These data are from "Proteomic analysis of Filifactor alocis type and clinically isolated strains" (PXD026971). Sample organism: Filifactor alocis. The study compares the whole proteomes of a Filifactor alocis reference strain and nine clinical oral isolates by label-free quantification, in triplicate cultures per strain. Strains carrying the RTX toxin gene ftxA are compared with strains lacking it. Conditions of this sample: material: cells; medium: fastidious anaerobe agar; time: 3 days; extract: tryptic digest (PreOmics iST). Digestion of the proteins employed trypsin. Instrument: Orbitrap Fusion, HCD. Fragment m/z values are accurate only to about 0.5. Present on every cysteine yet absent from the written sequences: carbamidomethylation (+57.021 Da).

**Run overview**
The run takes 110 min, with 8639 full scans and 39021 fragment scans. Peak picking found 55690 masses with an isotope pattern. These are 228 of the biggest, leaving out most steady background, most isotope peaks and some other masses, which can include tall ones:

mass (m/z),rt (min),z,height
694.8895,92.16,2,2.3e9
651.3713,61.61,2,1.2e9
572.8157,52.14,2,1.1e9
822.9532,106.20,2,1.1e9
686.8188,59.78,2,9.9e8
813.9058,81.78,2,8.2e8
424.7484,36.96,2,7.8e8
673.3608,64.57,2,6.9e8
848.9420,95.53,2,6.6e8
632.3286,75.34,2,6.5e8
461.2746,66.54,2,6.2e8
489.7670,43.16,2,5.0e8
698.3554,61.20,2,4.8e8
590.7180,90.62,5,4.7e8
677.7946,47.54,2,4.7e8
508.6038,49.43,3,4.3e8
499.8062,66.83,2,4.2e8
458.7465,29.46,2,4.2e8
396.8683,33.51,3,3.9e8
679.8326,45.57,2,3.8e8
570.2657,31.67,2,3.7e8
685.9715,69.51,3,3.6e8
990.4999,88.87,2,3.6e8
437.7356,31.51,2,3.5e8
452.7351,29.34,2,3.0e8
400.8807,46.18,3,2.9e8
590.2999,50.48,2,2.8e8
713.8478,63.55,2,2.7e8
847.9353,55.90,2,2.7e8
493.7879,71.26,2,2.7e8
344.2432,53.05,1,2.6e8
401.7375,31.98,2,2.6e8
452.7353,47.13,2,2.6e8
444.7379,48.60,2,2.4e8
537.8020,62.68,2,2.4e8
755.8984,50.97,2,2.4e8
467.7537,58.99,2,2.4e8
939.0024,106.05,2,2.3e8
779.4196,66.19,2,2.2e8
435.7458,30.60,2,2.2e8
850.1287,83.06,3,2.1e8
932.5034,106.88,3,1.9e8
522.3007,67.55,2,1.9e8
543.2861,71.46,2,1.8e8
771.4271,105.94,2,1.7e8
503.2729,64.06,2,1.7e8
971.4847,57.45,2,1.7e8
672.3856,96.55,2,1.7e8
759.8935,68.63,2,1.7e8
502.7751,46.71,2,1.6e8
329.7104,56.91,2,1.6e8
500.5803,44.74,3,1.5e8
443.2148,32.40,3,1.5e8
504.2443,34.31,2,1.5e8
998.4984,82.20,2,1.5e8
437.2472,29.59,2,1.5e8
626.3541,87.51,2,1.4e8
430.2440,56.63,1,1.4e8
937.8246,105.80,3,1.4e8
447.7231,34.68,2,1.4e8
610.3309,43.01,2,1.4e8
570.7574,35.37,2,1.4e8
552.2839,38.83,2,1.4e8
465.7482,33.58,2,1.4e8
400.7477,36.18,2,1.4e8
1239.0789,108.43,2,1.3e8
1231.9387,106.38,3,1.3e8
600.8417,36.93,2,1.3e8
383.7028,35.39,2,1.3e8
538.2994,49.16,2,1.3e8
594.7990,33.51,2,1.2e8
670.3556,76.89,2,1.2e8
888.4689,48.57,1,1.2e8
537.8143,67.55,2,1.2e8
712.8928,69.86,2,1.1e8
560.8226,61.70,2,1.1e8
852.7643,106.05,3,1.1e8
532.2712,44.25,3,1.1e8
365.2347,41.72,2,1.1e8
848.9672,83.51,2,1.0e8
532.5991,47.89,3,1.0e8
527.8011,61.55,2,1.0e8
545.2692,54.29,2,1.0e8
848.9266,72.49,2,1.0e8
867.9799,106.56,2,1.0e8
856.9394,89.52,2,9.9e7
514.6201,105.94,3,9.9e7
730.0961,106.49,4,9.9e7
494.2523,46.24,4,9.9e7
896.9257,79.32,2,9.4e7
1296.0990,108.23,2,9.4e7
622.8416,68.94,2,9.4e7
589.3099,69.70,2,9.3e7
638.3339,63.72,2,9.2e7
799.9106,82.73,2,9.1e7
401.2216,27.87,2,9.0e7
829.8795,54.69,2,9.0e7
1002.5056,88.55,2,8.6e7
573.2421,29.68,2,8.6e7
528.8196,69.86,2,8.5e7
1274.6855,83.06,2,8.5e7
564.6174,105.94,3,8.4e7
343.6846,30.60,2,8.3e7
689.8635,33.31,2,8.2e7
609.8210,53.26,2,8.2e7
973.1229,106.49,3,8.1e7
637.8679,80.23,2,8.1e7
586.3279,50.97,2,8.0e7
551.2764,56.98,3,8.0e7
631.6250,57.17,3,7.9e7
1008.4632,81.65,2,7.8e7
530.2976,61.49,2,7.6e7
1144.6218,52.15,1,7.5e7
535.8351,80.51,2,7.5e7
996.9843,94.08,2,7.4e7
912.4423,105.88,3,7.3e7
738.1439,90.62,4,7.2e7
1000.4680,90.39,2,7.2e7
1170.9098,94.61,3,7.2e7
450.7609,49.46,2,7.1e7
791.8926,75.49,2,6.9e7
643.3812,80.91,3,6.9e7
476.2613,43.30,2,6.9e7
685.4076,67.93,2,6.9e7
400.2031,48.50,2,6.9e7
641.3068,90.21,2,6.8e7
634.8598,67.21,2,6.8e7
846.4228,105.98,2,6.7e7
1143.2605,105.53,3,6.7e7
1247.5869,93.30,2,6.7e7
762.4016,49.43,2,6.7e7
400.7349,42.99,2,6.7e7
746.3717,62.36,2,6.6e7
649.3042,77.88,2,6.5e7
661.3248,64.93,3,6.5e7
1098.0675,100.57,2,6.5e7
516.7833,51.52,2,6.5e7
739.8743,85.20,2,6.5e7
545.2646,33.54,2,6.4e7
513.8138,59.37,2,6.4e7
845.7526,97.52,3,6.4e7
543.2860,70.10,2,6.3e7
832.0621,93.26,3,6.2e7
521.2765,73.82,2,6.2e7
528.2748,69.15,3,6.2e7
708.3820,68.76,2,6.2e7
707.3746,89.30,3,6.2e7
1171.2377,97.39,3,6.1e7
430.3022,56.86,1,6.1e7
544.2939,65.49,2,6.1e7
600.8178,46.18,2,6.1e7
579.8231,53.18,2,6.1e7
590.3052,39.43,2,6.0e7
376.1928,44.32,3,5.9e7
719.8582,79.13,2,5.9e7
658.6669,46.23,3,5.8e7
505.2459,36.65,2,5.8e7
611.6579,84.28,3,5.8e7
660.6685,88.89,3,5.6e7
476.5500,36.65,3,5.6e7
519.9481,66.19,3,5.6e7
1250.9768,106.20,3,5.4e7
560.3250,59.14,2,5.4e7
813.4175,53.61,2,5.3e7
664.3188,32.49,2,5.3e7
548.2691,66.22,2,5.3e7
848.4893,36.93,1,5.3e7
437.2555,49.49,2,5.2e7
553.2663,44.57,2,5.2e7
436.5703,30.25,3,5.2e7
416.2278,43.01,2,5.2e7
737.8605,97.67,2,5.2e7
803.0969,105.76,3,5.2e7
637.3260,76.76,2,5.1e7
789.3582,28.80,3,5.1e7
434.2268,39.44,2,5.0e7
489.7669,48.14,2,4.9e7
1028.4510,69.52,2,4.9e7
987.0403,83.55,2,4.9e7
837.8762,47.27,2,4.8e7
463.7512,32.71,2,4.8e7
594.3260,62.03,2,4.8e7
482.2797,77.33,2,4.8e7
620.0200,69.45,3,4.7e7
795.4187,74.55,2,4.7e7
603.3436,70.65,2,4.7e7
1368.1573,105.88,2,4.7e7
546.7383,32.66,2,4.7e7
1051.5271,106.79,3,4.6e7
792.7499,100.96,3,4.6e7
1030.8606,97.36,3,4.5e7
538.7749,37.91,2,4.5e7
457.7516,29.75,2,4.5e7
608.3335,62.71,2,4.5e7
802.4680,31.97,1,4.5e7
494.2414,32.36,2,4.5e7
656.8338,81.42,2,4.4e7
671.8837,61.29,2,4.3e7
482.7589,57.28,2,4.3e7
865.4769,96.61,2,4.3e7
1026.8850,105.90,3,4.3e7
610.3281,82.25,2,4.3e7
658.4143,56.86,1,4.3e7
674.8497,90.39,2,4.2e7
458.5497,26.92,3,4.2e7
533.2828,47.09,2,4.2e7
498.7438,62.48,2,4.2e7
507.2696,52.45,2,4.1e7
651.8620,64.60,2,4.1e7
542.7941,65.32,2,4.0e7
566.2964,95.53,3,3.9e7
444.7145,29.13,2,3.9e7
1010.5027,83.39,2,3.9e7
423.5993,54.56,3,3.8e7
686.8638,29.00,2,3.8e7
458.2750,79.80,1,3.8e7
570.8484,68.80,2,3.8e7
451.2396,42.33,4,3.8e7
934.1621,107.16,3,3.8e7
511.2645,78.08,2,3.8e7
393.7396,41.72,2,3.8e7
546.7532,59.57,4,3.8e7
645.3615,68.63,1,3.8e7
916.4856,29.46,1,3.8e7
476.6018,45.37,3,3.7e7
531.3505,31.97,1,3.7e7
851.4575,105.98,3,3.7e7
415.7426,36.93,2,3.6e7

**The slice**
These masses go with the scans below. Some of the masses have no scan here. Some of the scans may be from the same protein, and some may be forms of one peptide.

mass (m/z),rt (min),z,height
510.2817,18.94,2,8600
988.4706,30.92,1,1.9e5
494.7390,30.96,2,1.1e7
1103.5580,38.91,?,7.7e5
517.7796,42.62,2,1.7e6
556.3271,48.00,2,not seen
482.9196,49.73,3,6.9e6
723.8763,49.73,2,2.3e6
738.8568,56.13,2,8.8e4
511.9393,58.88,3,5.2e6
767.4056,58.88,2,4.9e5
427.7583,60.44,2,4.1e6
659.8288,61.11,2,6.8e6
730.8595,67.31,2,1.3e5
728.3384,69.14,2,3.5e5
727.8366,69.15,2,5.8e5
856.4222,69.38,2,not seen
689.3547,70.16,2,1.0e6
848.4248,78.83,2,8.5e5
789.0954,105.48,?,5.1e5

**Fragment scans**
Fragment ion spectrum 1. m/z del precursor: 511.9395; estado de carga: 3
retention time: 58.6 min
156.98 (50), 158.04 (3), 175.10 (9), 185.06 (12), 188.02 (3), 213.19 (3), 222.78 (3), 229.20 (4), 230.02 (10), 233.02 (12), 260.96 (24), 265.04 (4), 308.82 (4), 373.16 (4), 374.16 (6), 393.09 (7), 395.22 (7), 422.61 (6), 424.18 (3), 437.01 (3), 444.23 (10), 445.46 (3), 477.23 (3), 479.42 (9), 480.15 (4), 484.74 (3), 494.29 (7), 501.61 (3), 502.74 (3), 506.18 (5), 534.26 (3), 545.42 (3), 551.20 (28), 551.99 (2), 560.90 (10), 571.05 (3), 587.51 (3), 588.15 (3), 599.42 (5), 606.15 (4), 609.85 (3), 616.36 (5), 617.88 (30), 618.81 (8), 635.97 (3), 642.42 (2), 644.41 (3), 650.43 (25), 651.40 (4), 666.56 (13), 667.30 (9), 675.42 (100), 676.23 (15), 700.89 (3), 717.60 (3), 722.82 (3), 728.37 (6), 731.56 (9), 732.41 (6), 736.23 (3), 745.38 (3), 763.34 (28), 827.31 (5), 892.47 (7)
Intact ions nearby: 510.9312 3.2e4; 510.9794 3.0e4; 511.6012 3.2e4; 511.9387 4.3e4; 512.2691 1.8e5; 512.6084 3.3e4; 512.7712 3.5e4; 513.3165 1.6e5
Interpreted peaks:
- y1, 175.10
- y3, 444.23
- y5, 616.36
- y6, 745.38
- y6^2, 373.16
- y9^2, 560.90
- y10^2, 617.88
- y11^2, 675.42
- b2, 185.06
- y11-H2O^2, 666.56
- a2 or y1-H2O, 156.98
- y8^2 or b9-H2O^2, 479.42
Top candidate: AIDNYLVEGDLRR
Chance of being right: 99%
Also possible: none found

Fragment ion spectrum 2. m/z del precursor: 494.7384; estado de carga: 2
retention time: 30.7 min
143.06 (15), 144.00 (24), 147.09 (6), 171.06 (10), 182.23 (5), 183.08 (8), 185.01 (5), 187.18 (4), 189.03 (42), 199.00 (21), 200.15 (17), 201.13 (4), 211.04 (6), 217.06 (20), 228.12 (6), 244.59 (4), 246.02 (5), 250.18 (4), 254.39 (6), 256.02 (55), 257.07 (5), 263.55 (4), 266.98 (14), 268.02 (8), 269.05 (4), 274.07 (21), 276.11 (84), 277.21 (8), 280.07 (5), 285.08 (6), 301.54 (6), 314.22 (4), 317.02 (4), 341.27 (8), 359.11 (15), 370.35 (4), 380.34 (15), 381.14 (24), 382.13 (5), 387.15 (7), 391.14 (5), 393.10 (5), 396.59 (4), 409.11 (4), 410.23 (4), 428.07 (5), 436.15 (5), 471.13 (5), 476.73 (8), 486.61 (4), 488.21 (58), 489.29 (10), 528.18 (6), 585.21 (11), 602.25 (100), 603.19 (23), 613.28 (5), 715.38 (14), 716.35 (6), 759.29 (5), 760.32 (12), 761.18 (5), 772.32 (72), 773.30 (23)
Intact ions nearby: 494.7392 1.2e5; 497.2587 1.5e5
Interpreted peaks:
- y2, 276.11
- y3, 391.14
- y4, 488.21
- y4^2, 244.59
- y5, 602.25
- y6, 715.38
- y7, 772.32
- b2, 217.06
- b3, 274.07
- b4, 387.15
- y5-NH3, 585.21
- b2-H2O, 199.00
- b3-H2O, 256.02
- a2, 189.03
- a3, 246.02
- y4+i, 489.29
- y5+i, 603.19
- y6+i, 716.35
- y7+i, 773.30
Top candidate: DTGINPDTR
Chance of being right: 99%
Also possible: none found

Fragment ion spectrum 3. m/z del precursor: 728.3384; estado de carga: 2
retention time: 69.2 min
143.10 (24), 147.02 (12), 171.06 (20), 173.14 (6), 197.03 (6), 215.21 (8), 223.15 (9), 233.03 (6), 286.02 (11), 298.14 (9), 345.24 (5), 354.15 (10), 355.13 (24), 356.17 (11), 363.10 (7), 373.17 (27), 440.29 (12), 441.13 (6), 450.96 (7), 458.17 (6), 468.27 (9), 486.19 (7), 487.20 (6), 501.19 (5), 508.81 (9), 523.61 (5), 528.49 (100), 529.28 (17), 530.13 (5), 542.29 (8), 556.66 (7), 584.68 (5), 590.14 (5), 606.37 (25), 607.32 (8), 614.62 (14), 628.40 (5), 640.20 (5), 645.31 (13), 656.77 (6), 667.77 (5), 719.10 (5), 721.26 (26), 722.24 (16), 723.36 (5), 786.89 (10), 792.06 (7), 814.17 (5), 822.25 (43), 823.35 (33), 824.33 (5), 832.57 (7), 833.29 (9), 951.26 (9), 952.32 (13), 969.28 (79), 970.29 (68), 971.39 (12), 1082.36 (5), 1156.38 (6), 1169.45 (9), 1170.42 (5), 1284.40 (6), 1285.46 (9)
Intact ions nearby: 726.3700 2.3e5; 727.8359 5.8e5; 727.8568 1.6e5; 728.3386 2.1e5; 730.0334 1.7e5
Interpreted peaks:
- y1, 147.02
- y3, 363.10
- y6, 606.37
- y7, 721.26
- y8, 822.25
- y9, 969.28
- y10, 1082.36
- y11, 1169.45
- y12, 1284.40
- b2, 171.06
- b3, 286.02
- b4, 373.17
- b5, 486.19
- y9-H2O, 951.26
- y9-NH3, 952.32
- b4-H2O, 355.13
- b5-H2O, 468.27
- a2, 143.10
- a5, 458.17
- y6+i, 607.32
- y11+i, 1170.42
Top candidate: GIDSIFTDGADSEK at M+1
Chance of being right: 99%
Also possible: none found

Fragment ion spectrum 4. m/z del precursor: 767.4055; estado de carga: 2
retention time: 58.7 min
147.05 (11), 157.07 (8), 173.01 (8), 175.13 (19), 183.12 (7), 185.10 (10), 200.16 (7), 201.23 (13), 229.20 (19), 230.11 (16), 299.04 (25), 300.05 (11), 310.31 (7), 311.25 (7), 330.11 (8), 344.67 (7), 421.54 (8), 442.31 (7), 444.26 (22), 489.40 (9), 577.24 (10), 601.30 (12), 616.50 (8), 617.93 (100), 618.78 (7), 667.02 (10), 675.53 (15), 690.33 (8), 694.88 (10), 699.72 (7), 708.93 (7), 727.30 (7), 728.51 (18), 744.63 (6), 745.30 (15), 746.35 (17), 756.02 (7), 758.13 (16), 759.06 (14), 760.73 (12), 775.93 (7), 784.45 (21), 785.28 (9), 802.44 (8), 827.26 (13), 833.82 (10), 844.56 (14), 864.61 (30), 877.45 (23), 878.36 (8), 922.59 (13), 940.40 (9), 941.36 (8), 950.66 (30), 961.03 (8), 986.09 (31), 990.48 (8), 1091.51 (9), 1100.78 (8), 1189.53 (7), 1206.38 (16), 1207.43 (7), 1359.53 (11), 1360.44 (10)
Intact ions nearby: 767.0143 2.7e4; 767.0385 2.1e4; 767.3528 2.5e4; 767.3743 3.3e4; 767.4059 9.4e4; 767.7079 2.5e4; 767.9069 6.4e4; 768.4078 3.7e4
The same neutral mass as scan 1, in a different charge state and at about the same time. Shared peaks include scan 1's b2, y1, y3, y5, y6, y10^2 and y11^2.
Interpreted peaks:
- y1, 175.13
- y3, 444.26
- y5, 616.50
- y6, 745.30
- y7, 844.56
- y10^2, 617.93
- y11^2, 675.53
- b2, 185.10
- b5, 577.24
- b6, 690.33
- b12, 1359.53
- y6-H2O, 727.30
- y8-NH3, 940.40
- a2 or y1-H2O, 157.07
- b12+i, 1360.44
Top candidate: AIDNYLVEGDLRR
Chance of being right: 99%
Also possible: none found

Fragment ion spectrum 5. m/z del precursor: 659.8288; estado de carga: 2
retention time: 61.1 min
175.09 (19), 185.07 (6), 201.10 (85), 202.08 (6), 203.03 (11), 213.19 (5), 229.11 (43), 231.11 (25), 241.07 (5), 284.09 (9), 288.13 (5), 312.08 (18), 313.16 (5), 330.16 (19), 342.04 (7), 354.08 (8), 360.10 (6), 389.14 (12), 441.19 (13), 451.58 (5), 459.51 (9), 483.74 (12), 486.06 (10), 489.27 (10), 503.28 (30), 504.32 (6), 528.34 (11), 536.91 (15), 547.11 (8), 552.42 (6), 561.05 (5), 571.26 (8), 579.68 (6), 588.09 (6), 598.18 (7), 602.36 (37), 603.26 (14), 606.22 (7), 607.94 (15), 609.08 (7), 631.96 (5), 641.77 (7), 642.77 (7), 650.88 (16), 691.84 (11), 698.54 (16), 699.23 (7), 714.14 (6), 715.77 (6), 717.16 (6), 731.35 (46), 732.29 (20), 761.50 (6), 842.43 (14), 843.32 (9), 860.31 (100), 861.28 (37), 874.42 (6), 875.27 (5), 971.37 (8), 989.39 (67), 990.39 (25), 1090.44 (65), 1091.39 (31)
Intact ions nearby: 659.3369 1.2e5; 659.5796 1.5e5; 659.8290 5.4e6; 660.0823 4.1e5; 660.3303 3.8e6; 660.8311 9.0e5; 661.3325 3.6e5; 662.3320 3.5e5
Interpreted peaks:
- y1, 175.09
- y2, 288.13
- y3, 389.14
- y4, 503.28
- y5, 602.36
- y6, 731.35
- y7, 860.31
- y8, 989.39
- y9, 1090.44
- b2, 229.11
- b3, 330.16
- b5, 588.09
- b6, 717.16
- y7-H2O, 842.43
- y8-H2O, 971.37
- y9-H2O^2, 536.91
- b3-H2O, 312.08
- b4-H2O, 441.19
- b6-H2O, 699.23
- a2, 201.10
- p-H2O^2, 650.88
- y4+i, 504.32
- y5+i, 603.26
- y6+i, 732.29
- y7-H2O+i, 843.32
- y7+i, 861.28
- y8+i, 990.39
- y9+i, 1091.39
Top candidate: DLTEEEVNTLR
Chance of being right: 99%
Also possible: none found

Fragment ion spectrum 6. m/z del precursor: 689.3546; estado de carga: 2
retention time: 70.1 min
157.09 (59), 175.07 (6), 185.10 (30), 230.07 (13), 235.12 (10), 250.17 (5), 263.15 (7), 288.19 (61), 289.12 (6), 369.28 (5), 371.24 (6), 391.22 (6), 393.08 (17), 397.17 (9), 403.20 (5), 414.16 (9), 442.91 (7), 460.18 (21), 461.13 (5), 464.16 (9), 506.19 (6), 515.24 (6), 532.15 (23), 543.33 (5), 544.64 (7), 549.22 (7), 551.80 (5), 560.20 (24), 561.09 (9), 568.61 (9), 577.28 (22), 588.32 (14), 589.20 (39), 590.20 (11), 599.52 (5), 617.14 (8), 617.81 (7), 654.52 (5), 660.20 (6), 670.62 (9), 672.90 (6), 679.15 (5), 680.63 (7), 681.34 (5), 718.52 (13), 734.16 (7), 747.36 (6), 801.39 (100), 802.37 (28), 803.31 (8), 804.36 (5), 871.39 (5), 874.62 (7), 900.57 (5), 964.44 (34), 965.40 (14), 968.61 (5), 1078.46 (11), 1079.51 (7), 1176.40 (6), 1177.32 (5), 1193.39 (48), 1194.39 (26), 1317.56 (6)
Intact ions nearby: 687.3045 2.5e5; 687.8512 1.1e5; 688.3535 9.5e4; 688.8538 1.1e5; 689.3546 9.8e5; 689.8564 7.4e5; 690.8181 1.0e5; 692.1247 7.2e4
Compared with scan 4, the neutral mass is about 156.10 Da lighter. The peaks in common include that scan's b2, b5 and y1. Shifted by that mass: scan 4's y3 to 288.19 (y2 here), y5 to 460.18 (y4 here), y6 to 589.20 (y5 here).
Interpreted peaks:
- y1, 175.07
- y2, 288.19
- y3, 403.20
- y4, 460.18
- y5, 589.20
- y7, 801.39
- y8, 964.44
- y9, 1078.46
- y10, 1193.39
- b2, 185.10
- b4, 414.16
- b5, 577.28
- y10-NH3, 1176.40
- y10-H2O^2, 588.32
- b4-NH3, 397.17
- b5-NH3, 560.20
- a2, 157.09
- a5, 549.22
- y4+i, 461.13
- b5-NH3+i, 561.09
- y5+i, 590.20
- y7+i, 802.37
- y8+i, 965.40
- y9+i, 1079.51
- y10-NH3+i, 1177.32
- y10+i, 1194.39
Top candidate: AIDNYLVEGDLR
Chance of being right: 99%
Also possible: none found

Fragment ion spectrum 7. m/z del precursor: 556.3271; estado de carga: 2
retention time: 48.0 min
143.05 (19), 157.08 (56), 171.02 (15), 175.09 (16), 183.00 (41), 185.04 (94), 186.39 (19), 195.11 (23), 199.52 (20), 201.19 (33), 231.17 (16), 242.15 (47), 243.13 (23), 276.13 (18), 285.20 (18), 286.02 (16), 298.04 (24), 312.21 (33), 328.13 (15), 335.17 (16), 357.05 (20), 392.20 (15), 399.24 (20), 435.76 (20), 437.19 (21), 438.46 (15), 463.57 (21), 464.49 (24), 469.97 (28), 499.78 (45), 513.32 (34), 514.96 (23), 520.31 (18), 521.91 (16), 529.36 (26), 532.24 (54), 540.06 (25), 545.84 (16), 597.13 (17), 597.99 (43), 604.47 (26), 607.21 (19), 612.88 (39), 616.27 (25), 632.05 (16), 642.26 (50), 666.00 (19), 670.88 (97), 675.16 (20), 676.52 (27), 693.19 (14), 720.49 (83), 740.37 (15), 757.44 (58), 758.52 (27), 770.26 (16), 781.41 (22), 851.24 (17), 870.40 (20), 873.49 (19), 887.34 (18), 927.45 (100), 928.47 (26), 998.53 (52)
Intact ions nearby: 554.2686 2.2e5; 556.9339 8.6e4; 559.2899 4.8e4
Interpreted peaks:
- y2, 276.13
- y4, 529.36
- y5, 642.26
- y6, 757.44
- y7, 870.40
- y7^2, 435.76
- y8, 927.45
- y8^2, 464.49
- y9, 998.53
- y9^2, 499.78
- b2, 185.04
- b3, 242.15
- y6-NH3, 740.37
- a2, 157.08
- y6+i, 758.52
- y8+i, 928.47
Top candidate: IAGIDLPREK
Chance of being right: 99%
Also possible: none found

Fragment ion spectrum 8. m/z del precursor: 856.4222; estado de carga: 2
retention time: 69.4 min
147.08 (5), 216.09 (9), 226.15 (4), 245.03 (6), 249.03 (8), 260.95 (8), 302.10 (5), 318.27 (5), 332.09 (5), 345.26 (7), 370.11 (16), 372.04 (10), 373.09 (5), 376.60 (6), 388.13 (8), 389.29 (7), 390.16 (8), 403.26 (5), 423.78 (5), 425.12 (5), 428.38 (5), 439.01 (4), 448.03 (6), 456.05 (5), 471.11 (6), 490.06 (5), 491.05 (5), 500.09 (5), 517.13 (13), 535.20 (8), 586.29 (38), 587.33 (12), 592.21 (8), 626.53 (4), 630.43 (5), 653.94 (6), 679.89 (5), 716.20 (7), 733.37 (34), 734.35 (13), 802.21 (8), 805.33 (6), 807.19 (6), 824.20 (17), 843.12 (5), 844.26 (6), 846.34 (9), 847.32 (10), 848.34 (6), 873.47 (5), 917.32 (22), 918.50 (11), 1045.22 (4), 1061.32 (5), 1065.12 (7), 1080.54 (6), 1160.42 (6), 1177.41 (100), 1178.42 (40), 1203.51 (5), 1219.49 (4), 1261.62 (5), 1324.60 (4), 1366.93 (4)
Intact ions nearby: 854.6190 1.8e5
Interpreted peaks:
- y1, 147.08
- y3, 390.16
- y5, 586.29
- y6, 733.37
- y7, 846.34
- y7^2, 423.78
- y8, 917.32
- y9, 1080.54
- y10, 1177.41
- y11, 1324.60
- b4, 388.13
- b5, 535.20
- y4-H2O, 471.11
- b4-H2O, 370.11
- b5-H2O, 517.13
- p-H2O^2, 847.32
- y5+i, 587.33
- y6+i, 734.35
- y8+i, 918.50
- y10+i, 1178.42
Top candidate: ATNTM(+15.99)PYAIFPVENK
Chance of being right: 99%
Also possible: none found

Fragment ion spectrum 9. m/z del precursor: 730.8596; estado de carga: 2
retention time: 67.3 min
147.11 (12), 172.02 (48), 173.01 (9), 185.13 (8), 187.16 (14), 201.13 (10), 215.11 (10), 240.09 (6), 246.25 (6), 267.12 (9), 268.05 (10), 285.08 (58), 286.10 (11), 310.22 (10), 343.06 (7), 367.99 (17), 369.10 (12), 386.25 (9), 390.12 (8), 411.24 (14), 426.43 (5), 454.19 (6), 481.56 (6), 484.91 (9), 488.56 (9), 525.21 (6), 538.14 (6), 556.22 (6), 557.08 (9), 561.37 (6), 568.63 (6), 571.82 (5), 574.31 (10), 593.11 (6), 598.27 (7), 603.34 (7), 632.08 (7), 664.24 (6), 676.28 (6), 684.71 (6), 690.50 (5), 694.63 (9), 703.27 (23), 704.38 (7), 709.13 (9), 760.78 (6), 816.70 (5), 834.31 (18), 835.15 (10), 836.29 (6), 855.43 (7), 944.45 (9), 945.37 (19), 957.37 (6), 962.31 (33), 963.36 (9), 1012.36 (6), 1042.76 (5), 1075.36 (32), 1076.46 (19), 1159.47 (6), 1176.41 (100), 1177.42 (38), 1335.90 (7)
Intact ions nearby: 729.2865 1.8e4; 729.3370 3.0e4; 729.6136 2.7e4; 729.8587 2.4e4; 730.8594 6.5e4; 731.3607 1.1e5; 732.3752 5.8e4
Interpreted peaks:
- y1, 147.11
- y2, 310.22
- y3, 411.24
- y4, 574.31
- y5, 703.27
- y6, 834.31
- y7, 962.31
- y8, 1075.36
- y8^2, 538.14
- y9, 1176.41
- b2, 172.02
- b3, 285.08
- b4, 386.25
- y4-H2O, 556.22
- y4-NH3, 557.08
- y7-H2O, 944.45
- y7-NH3, 945.37
- y9-NH3, 1159.47
- b3-H2O, 267.12
- b3-NH3, 268.05
- b4-H2O, 367.99
- y5+i, 704.38
- y6+i, 835.15
- y7+i, 963.36
- y8+i, 1076.46
- y9+i, 1177.42
Top candidate: NGITLQMEYTYK
Chance of being right: 99%
Also possible: none found

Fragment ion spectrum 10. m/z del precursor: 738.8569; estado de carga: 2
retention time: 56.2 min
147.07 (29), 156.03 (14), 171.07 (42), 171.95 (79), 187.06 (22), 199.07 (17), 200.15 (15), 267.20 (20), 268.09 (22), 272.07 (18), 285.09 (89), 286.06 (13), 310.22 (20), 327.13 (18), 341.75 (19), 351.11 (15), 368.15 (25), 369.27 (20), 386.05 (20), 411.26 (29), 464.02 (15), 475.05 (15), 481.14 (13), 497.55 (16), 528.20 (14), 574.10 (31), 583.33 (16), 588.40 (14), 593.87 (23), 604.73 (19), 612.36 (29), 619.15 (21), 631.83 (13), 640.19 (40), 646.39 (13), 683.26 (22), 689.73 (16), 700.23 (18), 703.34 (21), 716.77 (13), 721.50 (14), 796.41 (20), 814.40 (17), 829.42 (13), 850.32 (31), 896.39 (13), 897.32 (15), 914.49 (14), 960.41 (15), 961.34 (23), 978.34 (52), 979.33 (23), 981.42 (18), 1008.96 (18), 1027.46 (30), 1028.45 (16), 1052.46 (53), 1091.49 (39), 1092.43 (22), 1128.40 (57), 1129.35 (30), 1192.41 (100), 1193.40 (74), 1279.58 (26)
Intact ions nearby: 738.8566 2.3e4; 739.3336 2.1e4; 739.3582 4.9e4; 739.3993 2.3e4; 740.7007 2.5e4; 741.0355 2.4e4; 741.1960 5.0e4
Against scan 9, this peptide measures about 15.99 Da heavier. Shared peaks include scan 9's b2, b3, b4, y1, y2, y3, y4 and y5. Shifted by that mass: that scan's y6 to 850.32, y7 to 978.34, y8 to 1091.49, y9 to 1192.41.
Interpreted peaks:
- y1, 147.07
- y2, 310.22
- y3, 411.26
- y4, 574.10
- y5, 703.34
- y6, 850.32
- y7, 978.34
- y8, 1091.49
- y9, 1192.41
- b2, 171.95
- b3, 285.09
- b4, 386.05
- y7-H2O, 960.41
- y7-NH3, 961.34
- b3-H2O, 267.20
- b3-NH3, 268.09
- b4-H2O, 368.15
- b5-H2O, 481.14
- y7+i, 979.33
- y8+i, 1092.43
- y9+i, 1193.40
Top candidate: NGITLQM(+15.99)EYTYK
Chance of being right: 99%
Also possible: none found

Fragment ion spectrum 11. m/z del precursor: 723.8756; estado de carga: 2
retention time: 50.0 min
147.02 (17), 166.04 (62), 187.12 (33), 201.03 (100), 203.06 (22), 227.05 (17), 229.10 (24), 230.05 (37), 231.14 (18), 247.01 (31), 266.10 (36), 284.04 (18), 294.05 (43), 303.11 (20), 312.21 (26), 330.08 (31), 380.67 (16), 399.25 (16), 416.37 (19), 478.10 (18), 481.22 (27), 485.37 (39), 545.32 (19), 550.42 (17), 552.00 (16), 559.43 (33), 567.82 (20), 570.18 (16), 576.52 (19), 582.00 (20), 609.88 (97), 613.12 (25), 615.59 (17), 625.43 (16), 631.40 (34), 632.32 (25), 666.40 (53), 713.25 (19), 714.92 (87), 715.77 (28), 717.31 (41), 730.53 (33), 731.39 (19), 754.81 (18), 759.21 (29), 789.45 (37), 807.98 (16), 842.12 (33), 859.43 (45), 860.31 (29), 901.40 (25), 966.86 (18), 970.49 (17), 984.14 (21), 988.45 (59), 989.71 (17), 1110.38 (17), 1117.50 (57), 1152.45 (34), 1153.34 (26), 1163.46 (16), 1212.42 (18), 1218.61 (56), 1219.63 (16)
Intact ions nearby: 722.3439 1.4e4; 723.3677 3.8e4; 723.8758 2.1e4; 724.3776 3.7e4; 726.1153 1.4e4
Against scan 5, the neutral mass is about 128.09 Da heavier. Recurring here: that scan's b2, b3 and b6. Moved by the same mass: scan 5's y1 to 303.11 (y2 here), y2 to 416.37 (y3 here), y4 to 631.40 (y5 here), y5 to 730.53 (y6 here), y6 to 859.43 (y7 here).
Interpreted peaks:
- y1, 147.02
- y2, 303.11
- y3, 416.37
- y5, 631.40
- y6, 730.53
- y7, 859.43
- y8, 988.45
- y9, 1117.50
- y9^2, 559.43
- y10, 1218.61
- y10^2, 609.88
- y11^2, 666.40
- b2, 229.10
- b3, 330.08
- b6, 717.31
- y3-NH3, 399.25
- y8-H2O, 970.49
- y9-H2O^2, 550.42
- b3-H2O, 312.21
- b5-H2O, 570.18
- a2, 201.03
- p-H2O^2, 714.92
- y6+i, 731.39
- y7+i, 860.31
- y10+i, 1219.63
Top candidate: DLTEEEVNTLRK
Chance of being right: 99%
Also possible: none found

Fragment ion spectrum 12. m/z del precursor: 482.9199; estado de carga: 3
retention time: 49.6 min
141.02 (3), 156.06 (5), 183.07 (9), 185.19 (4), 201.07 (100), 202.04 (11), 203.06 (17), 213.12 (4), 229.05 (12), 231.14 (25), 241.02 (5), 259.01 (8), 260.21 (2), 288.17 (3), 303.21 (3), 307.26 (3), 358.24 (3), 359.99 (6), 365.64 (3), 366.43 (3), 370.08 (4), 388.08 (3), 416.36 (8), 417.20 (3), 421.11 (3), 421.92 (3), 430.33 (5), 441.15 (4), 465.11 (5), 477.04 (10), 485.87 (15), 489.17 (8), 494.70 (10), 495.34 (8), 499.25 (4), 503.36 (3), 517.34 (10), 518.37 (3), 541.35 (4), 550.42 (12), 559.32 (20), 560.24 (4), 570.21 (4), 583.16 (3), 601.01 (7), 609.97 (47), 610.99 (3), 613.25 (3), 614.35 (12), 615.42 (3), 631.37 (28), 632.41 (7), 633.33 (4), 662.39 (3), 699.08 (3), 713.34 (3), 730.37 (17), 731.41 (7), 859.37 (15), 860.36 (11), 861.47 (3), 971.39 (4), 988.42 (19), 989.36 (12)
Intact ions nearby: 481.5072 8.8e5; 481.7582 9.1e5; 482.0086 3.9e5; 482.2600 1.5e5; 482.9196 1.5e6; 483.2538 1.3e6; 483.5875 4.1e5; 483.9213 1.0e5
The same neutral mass as scan 11, at another charge and at about the same time. Recurring here: that scan's y2, y3, y5, y6, y7, y8, y9^2 and y10^2.
Interpreted peaks:
- y2, 303.21
- y3, 416.36
- y4, 517.34
- y5, 631.37
- y6, 730.37
- y6^2, 365.64
- y7, 859.37
- y7^2, 430.33
- y8, 988.42
- y8^2, 494.70
- y9^2, 559.32
- y10^2, 609.97
- b2, 229.05
- y4-H2O, 499.25
- y5-NH3, 614.35
- y6-NH3, 713.34
- y8-H2O^2, 485.87
- y9-H2O^2, 550.42
- b4-H2O, 441.15
- b5-H2O, 570.21
- a2, 201.07
- p-H2O^3, 477.04
- y3+i, 417.20
- y4+i, 518.37
- y5-NH3+i, 615.42
- y5+i, 632.41
- y6+i, 731.41
- y8+i, 989.36
Top candidate: DLTEEEVNTLRK
Chance of being right: 99%
Also possible: none found

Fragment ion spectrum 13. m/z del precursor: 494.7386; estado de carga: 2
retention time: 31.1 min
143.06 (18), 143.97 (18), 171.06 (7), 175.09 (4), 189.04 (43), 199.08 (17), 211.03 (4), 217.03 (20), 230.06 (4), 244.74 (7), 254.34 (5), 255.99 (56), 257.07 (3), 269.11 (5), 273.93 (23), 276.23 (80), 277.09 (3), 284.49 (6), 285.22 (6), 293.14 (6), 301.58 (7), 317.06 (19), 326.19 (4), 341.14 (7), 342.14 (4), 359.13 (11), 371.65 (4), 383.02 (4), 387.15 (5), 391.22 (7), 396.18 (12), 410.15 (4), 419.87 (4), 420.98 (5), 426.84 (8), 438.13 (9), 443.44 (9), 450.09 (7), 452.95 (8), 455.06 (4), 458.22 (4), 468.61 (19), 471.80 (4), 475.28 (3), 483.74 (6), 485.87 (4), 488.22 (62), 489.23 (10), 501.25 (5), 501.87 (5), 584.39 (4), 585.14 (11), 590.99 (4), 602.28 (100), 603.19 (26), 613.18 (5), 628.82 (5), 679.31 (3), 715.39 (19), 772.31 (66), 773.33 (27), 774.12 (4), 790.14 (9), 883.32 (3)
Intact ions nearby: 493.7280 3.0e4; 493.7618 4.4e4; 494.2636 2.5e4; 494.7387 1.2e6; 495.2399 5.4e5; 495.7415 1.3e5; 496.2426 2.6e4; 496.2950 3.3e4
Same precursor as scan 2 and at about the same time. Recurring here: that scan's b3, b4, y2, y3, y4, y5, y6 and y7.
Interpreted peaks:
- y1, 175.09
- y2, 276.23
- y3, 391.22
- y4, 488.22
- y5, 602.28
- y5^2, 301.58
- y6, 715.39
- y7, 772.31
- b2, 217.03
- b3, 273.93
- b4, 387.15
- b5, 501.25
- y5-NH3, 585.14
- b2-H2O, 199.08
- b3-H2O, 255.99
- a2, 189.04
- a4, 359.13
- y4+i, 489.23
- y5+i, 603.19
- y7+i, 773.33
Top candidate: DTGINPDTR
Chance of being right: 99%
Also possible: none found

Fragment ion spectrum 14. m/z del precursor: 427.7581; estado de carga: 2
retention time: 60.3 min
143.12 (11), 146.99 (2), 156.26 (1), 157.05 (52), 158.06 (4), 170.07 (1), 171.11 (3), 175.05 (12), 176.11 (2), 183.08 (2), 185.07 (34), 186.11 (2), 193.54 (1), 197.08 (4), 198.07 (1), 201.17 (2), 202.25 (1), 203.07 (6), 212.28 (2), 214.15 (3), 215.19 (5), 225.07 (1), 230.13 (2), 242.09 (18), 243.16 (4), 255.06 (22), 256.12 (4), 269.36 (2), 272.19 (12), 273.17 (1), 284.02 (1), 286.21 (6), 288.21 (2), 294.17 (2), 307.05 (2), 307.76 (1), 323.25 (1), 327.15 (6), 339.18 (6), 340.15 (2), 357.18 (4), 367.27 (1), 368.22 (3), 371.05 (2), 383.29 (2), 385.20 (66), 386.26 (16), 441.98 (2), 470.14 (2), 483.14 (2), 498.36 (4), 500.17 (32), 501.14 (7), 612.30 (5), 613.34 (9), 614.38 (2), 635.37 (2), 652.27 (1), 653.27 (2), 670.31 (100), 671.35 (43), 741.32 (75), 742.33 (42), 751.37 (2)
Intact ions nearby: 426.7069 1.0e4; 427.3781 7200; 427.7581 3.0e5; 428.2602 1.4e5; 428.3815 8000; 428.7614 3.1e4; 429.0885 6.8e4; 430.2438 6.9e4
Compared with scan 7, the neutral mass is about 257.14 Da lighter. The peaks in common include that scan's b2 and b3. Moved by the same mass: scan 7's y4 to 272.19 (y2 here), y5 to 385.20 (y3 here), y6 to 500.17 (y4 here), y7 to 613.34 (y5 here), y8 to 670.31 (y6 here).
Interpreted peaks:
- y1, 175.05
- y2, 272.19
- y3, 385.20
- y4, 500.17
- y5, 613.34
- y6, 670.31
- y7, 741.32
- b2, 185.07
- b3, 242.09
- y2-NH3, 255.06
- y3-NH3, 368.22
- y6-NH3, 653.27
- a2, 157.05
- a3, 214.15
- y3+i, 386.26
- y4+i, 501.14
- y5+i, 614.38
- y6+i, 671.35
- y7+i, 742.33
Top candidate: IAGIDLPR
Chance of being right: 99%
Also possible: none found

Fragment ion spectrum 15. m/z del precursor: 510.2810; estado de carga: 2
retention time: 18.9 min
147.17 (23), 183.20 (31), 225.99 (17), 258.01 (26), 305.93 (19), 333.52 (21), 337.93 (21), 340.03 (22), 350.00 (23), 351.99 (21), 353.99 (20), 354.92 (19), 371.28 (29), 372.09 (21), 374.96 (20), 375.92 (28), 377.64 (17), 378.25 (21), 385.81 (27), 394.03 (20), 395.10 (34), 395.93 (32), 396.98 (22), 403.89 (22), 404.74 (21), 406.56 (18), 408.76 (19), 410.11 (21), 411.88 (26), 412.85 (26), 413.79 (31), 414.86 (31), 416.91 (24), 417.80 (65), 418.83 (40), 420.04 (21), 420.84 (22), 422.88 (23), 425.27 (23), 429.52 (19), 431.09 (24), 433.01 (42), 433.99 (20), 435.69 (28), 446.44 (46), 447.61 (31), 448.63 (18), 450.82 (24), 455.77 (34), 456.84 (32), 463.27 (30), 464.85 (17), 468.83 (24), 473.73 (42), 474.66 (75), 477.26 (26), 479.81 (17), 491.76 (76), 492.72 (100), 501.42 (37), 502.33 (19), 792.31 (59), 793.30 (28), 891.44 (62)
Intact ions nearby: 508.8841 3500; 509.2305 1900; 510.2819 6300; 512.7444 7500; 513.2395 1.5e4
Interpreted peaks:
- y1, 147.17
- y7, 792.31
- y8, 891.44
- y4 or b4, 446.44
- p-H2O^2, 501.42
- y7+i, 793.30
Top candidate: KVSMQAVEK
Chance of being right: 35%
Also possible: something unlisted [65%]

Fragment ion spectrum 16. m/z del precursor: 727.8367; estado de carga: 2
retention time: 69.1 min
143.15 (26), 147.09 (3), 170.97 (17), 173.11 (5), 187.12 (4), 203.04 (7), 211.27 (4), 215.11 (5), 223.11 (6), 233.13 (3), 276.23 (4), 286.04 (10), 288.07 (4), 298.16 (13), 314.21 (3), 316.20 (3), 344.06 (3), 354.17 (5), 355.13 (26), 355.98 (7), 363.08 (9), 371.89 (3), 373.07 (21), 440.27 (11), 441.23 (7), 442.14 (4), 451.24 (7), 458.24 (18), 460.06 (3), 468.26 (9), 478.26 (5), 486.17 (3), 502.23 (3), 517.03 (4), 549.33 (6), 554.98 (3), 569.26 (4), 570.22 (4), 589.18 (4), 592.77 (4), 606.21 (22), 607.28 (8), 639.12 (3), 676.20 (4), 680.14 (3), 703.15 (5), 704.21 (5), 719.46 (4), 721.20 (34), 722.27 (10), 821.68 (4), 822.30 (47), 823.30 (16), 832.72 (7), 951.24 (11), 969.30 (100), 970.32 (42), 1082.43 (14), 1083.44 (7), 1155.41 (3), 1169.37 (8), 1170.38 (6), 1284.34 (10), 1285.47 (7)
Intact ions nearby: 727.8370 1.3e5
Interpreted peaks:
- y1, 147.09
- y3, 363.08
- y4, 478.26
- y6, 606.21
- y7, 721.20
- y8, 822.30
- y9, 969.30
- y10, 1082.43
- y11, 1169.37
- y12, 1284.34
- b2, 170.97
- b3, 286.04
- b4, 373.07
- b5, 486.17
- y4-H2O, 460.06
- y6-NH3, 589.18
- y7-H2O, 703.15
- y9-H2O, 951.24
- b4-H2O, 355.13
- b5-H2O, 468.26
- a2, 143.15
- a5, 458.24
- b4-H2O+i, 355.98
- y6+i, 607.28
- y7+i, 722.27
- y8+i, 823.30
- y9+i, 970.32
- y10+i, 1083.44
- y11+i, 1170.38
- y12+i, 1285.47
Top candidate: GIDSIFTDGADSEK
Chance of being right: 99%
Also possible: none found

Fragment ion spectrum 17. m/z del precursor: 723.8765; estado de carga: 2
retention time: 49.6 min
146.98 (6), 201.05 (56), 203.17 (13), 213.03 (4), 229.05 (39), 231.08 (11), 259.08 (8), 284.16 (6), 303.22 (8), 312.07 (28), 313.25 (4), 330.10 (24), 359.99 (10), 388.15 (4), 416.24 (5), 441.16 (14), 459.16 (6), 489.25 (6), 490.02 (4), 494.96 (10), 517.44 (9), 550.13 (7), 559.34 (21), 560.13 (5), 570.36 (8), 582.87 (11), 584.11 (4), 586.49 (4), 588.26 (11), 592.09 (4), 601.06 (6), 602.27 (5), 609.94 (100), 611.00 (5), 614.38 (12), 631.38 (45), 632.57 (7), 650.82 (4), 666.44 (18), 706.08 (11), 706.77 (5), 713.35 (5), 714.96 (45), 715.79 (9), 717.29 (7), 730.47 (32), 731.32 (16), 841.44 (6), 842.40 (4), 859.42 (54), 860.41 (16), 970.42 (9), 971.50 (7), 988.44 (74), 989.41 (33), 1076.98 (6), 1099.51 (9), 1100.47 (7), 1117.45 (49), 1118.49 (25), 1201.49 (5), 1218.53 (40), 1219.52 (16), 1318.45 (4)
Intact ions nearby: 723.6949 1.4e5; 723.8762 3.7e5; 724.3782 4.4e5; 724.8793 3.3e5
Same neutral mass as scan 12, in a different charge state and at about the same time. The peaks in common include that scan's y4, y5, y6, y7, y8, y8^2, y9^2 and y10^2.
Interpreted peaks:
- y1, 146.98
- y2, 303.22
- y3, 416.24
- y4, 517.44
- y5, 631.38
- y6, 730.47
- y7, 859.42
- y8, 988.44
- y8^2, 494.96
- y9, 1117.45
- y9^2, 559.34
- y10, 1218.53
- y10^2, 609.94
- y11^2, 666.44
- b2, 229.05
- b3, 330.10
- b4, 459.16
- b5, 588.26
- b6, 717.29
- y5-NH3, 614.38
- y6-NH3, 713.35
- y7-H2O, 841.44
- y8-H2O, 970.42
- y9-H2O, 1099.51
- y10-NH3, 1201.49
- b3-H2O, 312.07
- b4-H2O, 441.16
- a2, 201.05
- p-H2O^2, 714.96
- y5+i, 632.57
- y6+i, 731.32
- y7+i, 860.41
- y8+i, 989.41
- y9+i, 1118.49
- y10+i, 1219.52
Top candidate: DLTEEEVNTLRK
Chance of being right: 99%
Also possible: none found

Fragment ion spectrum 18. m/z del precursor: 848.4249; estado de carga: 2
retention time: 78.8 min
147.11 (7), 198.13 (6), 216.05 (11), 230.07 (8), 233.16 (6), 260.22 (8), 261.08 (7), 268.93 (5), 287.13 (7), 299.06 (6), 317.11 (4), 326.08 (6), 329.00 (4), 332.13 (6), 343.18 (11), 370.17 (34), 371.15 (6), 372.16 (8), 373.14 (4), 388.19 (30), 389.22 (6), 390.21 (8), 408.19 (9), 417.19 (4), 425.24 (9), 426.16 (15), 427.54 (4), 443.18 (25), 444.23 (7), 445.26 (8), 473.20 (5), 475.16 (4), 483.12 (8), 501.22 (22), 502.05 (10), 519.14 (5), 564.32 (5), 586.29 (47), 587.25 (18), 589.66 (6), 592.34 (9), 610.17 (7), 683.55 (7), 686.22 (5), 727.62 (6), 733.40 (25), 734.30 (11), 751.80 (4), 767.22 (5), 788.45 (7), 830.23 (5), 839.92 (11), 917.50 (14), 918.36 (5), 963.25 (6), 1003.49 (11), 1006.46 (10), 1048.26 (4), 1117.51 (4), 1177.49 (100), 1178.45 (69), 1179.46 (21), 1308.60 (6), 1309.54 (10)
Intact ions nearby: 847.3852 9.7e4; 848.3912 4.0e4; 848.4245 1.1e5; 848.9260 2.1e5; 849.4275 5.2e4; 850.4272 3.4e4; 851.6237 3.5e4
Relative to scan 8, this peptide measures about 15.99 Da lighter. The peaks in common include scan 8's b4, y1, y3, y5, y6, y8 and y10. Shifted by that mass: that scan's b5 to 519.14, y11 to 1308.60.
Interpreted peaks:
- y1, 147.11
- y3, 390.21
- y5, 586.29
- y6, 733.40
- y8, 917.50
- y10, 1177.49
- y11, 1308.60
- b3, 287.13
- b4, 388.19
- b5, 519.14
- y3-H2O, 372.16
- b4-H2O, 370.17
- b5-H2O, 501.22
- b4+i, 389.22
- y5+i, 587.25
- y6+i, 734.30
- y8+i, 918.36
- y10+i, 1178.45
Top candidate: ATNTMPYAIFPVENK
Chance of being right: 99%
Also possible: none found

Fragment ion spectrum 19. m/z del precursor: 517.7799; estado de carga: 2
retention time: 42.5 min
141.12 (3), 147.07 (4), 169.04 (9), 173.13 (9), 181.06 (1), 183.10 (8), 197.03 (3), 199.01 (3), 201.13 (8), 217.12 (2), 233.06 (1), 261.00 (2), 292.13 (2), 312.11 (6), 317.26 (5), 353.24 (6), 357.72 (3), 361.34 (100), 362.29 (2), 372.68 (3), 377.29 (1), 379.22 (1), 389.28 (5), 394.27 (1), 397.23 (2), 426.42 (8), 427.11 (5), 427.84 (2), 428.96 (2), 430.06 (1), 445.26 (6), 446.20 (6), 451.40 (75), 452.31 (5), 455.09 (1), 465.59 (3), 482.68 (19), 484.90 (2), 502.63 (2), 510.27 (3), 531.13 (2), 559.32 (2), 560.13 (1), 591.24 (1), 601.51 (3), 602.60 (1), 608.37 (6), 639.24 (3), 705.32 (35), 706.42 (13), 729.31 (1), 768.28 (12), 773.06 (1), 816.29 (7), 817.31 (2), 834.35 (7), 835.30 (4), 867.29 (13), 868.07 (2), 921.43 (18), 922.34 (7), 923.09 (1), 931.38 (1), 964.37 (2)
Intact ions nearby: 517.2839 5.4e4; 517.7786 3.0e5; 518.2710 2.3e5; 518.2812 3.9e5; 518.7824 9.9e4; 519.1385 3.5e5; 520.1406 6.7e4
Interpreted peaks:
- y1, 147.07
- y3, 317.26
- y4, 445.26
- y5, 608.37
- y6, 705.32
- y6^2, 353.24
- y7, 834.35
- y8, 921.43
- b2, 201.13
- b4, 427.11
- b2-H2O, 183.10
- b3-H2O, 312.11
- a2, 173.13
- y6+i, 706.42
- y7+i, 835.30
- y8+i, 922.34
Top candidate: LSEPYQGIK
Chance of being right: 99%
Also possible: none found

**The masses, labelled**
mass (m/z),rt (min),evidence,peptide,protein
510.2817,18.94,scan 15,KVSMQAVEK (only a guess),"Uncharacterized protein (D6GU47), if the peptide is right"
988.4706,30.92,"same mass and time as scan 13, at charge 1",DTGINPDTR,rpsM
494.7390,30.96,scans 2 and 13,DTGINPDTR,rpsM
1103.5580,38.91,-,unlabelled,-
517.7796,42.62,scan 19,LSEPYQGIK,Uncharacterized protein (D6GU47)
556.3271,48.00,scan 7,IAGIDLPREK,rpsM
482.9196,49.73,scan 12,DLTEEEVNTLRK,rpsM
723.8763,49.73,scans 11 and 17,DLTEEEVNTLRK,rpsM
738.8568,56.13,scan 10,NGITLQM(+15.99)EYTYK,Uncharacterized protein (D6GU47)
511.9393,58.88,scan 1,AIDNYLVEGDLRR,rpsM
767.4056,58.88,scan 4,AIDNYLVEGDLRR,rpsM
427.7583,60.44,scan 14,IAGIDLPR,rpsM
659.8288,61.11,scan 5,DLTEEEVNTLR,rpsM
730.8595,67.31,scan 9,NGITLQMEYTYK,Uncharacterized protein (D6GU47)
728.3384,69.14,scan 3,GIDSIFTDGADSEK at M+1,Uncharacterized protein (D6GU47)
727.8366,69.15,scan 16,GIDSIFTDGADSEK,Uncharacterized protein (D6GU47)
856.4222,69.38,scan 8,ATNTM(+15.99)PYAIFPVENK,Uncharacterized protein (D6GU47)
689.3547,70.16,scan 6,AIDNYLVEGDLR,rpsM
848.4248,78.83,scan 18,ATNTMPYAIFPVENK,Uncharacterized protein (D6GU47)
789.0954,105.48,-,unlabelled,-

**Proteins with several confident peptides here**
- Scans 1, 2, 4, 5, 6, 7, 11, 12, 13, 14 and 17: 7 peptides of Small ribosomal subunit protein uS13 (rpsM, D6GQ47). These scans cover residues 4-13, 36-44 and 47-71 of its 121 residues.
- Scans 3, 8, 9, 10, 16, 18 and 19: 4 peptides of Uncharacterized protein (HMPREF0389_01637, D6GU47). These scans cover residues 35-46, 55-69, 79-87 and 118-131 of its 151 residues. Scan 15 may belong here too.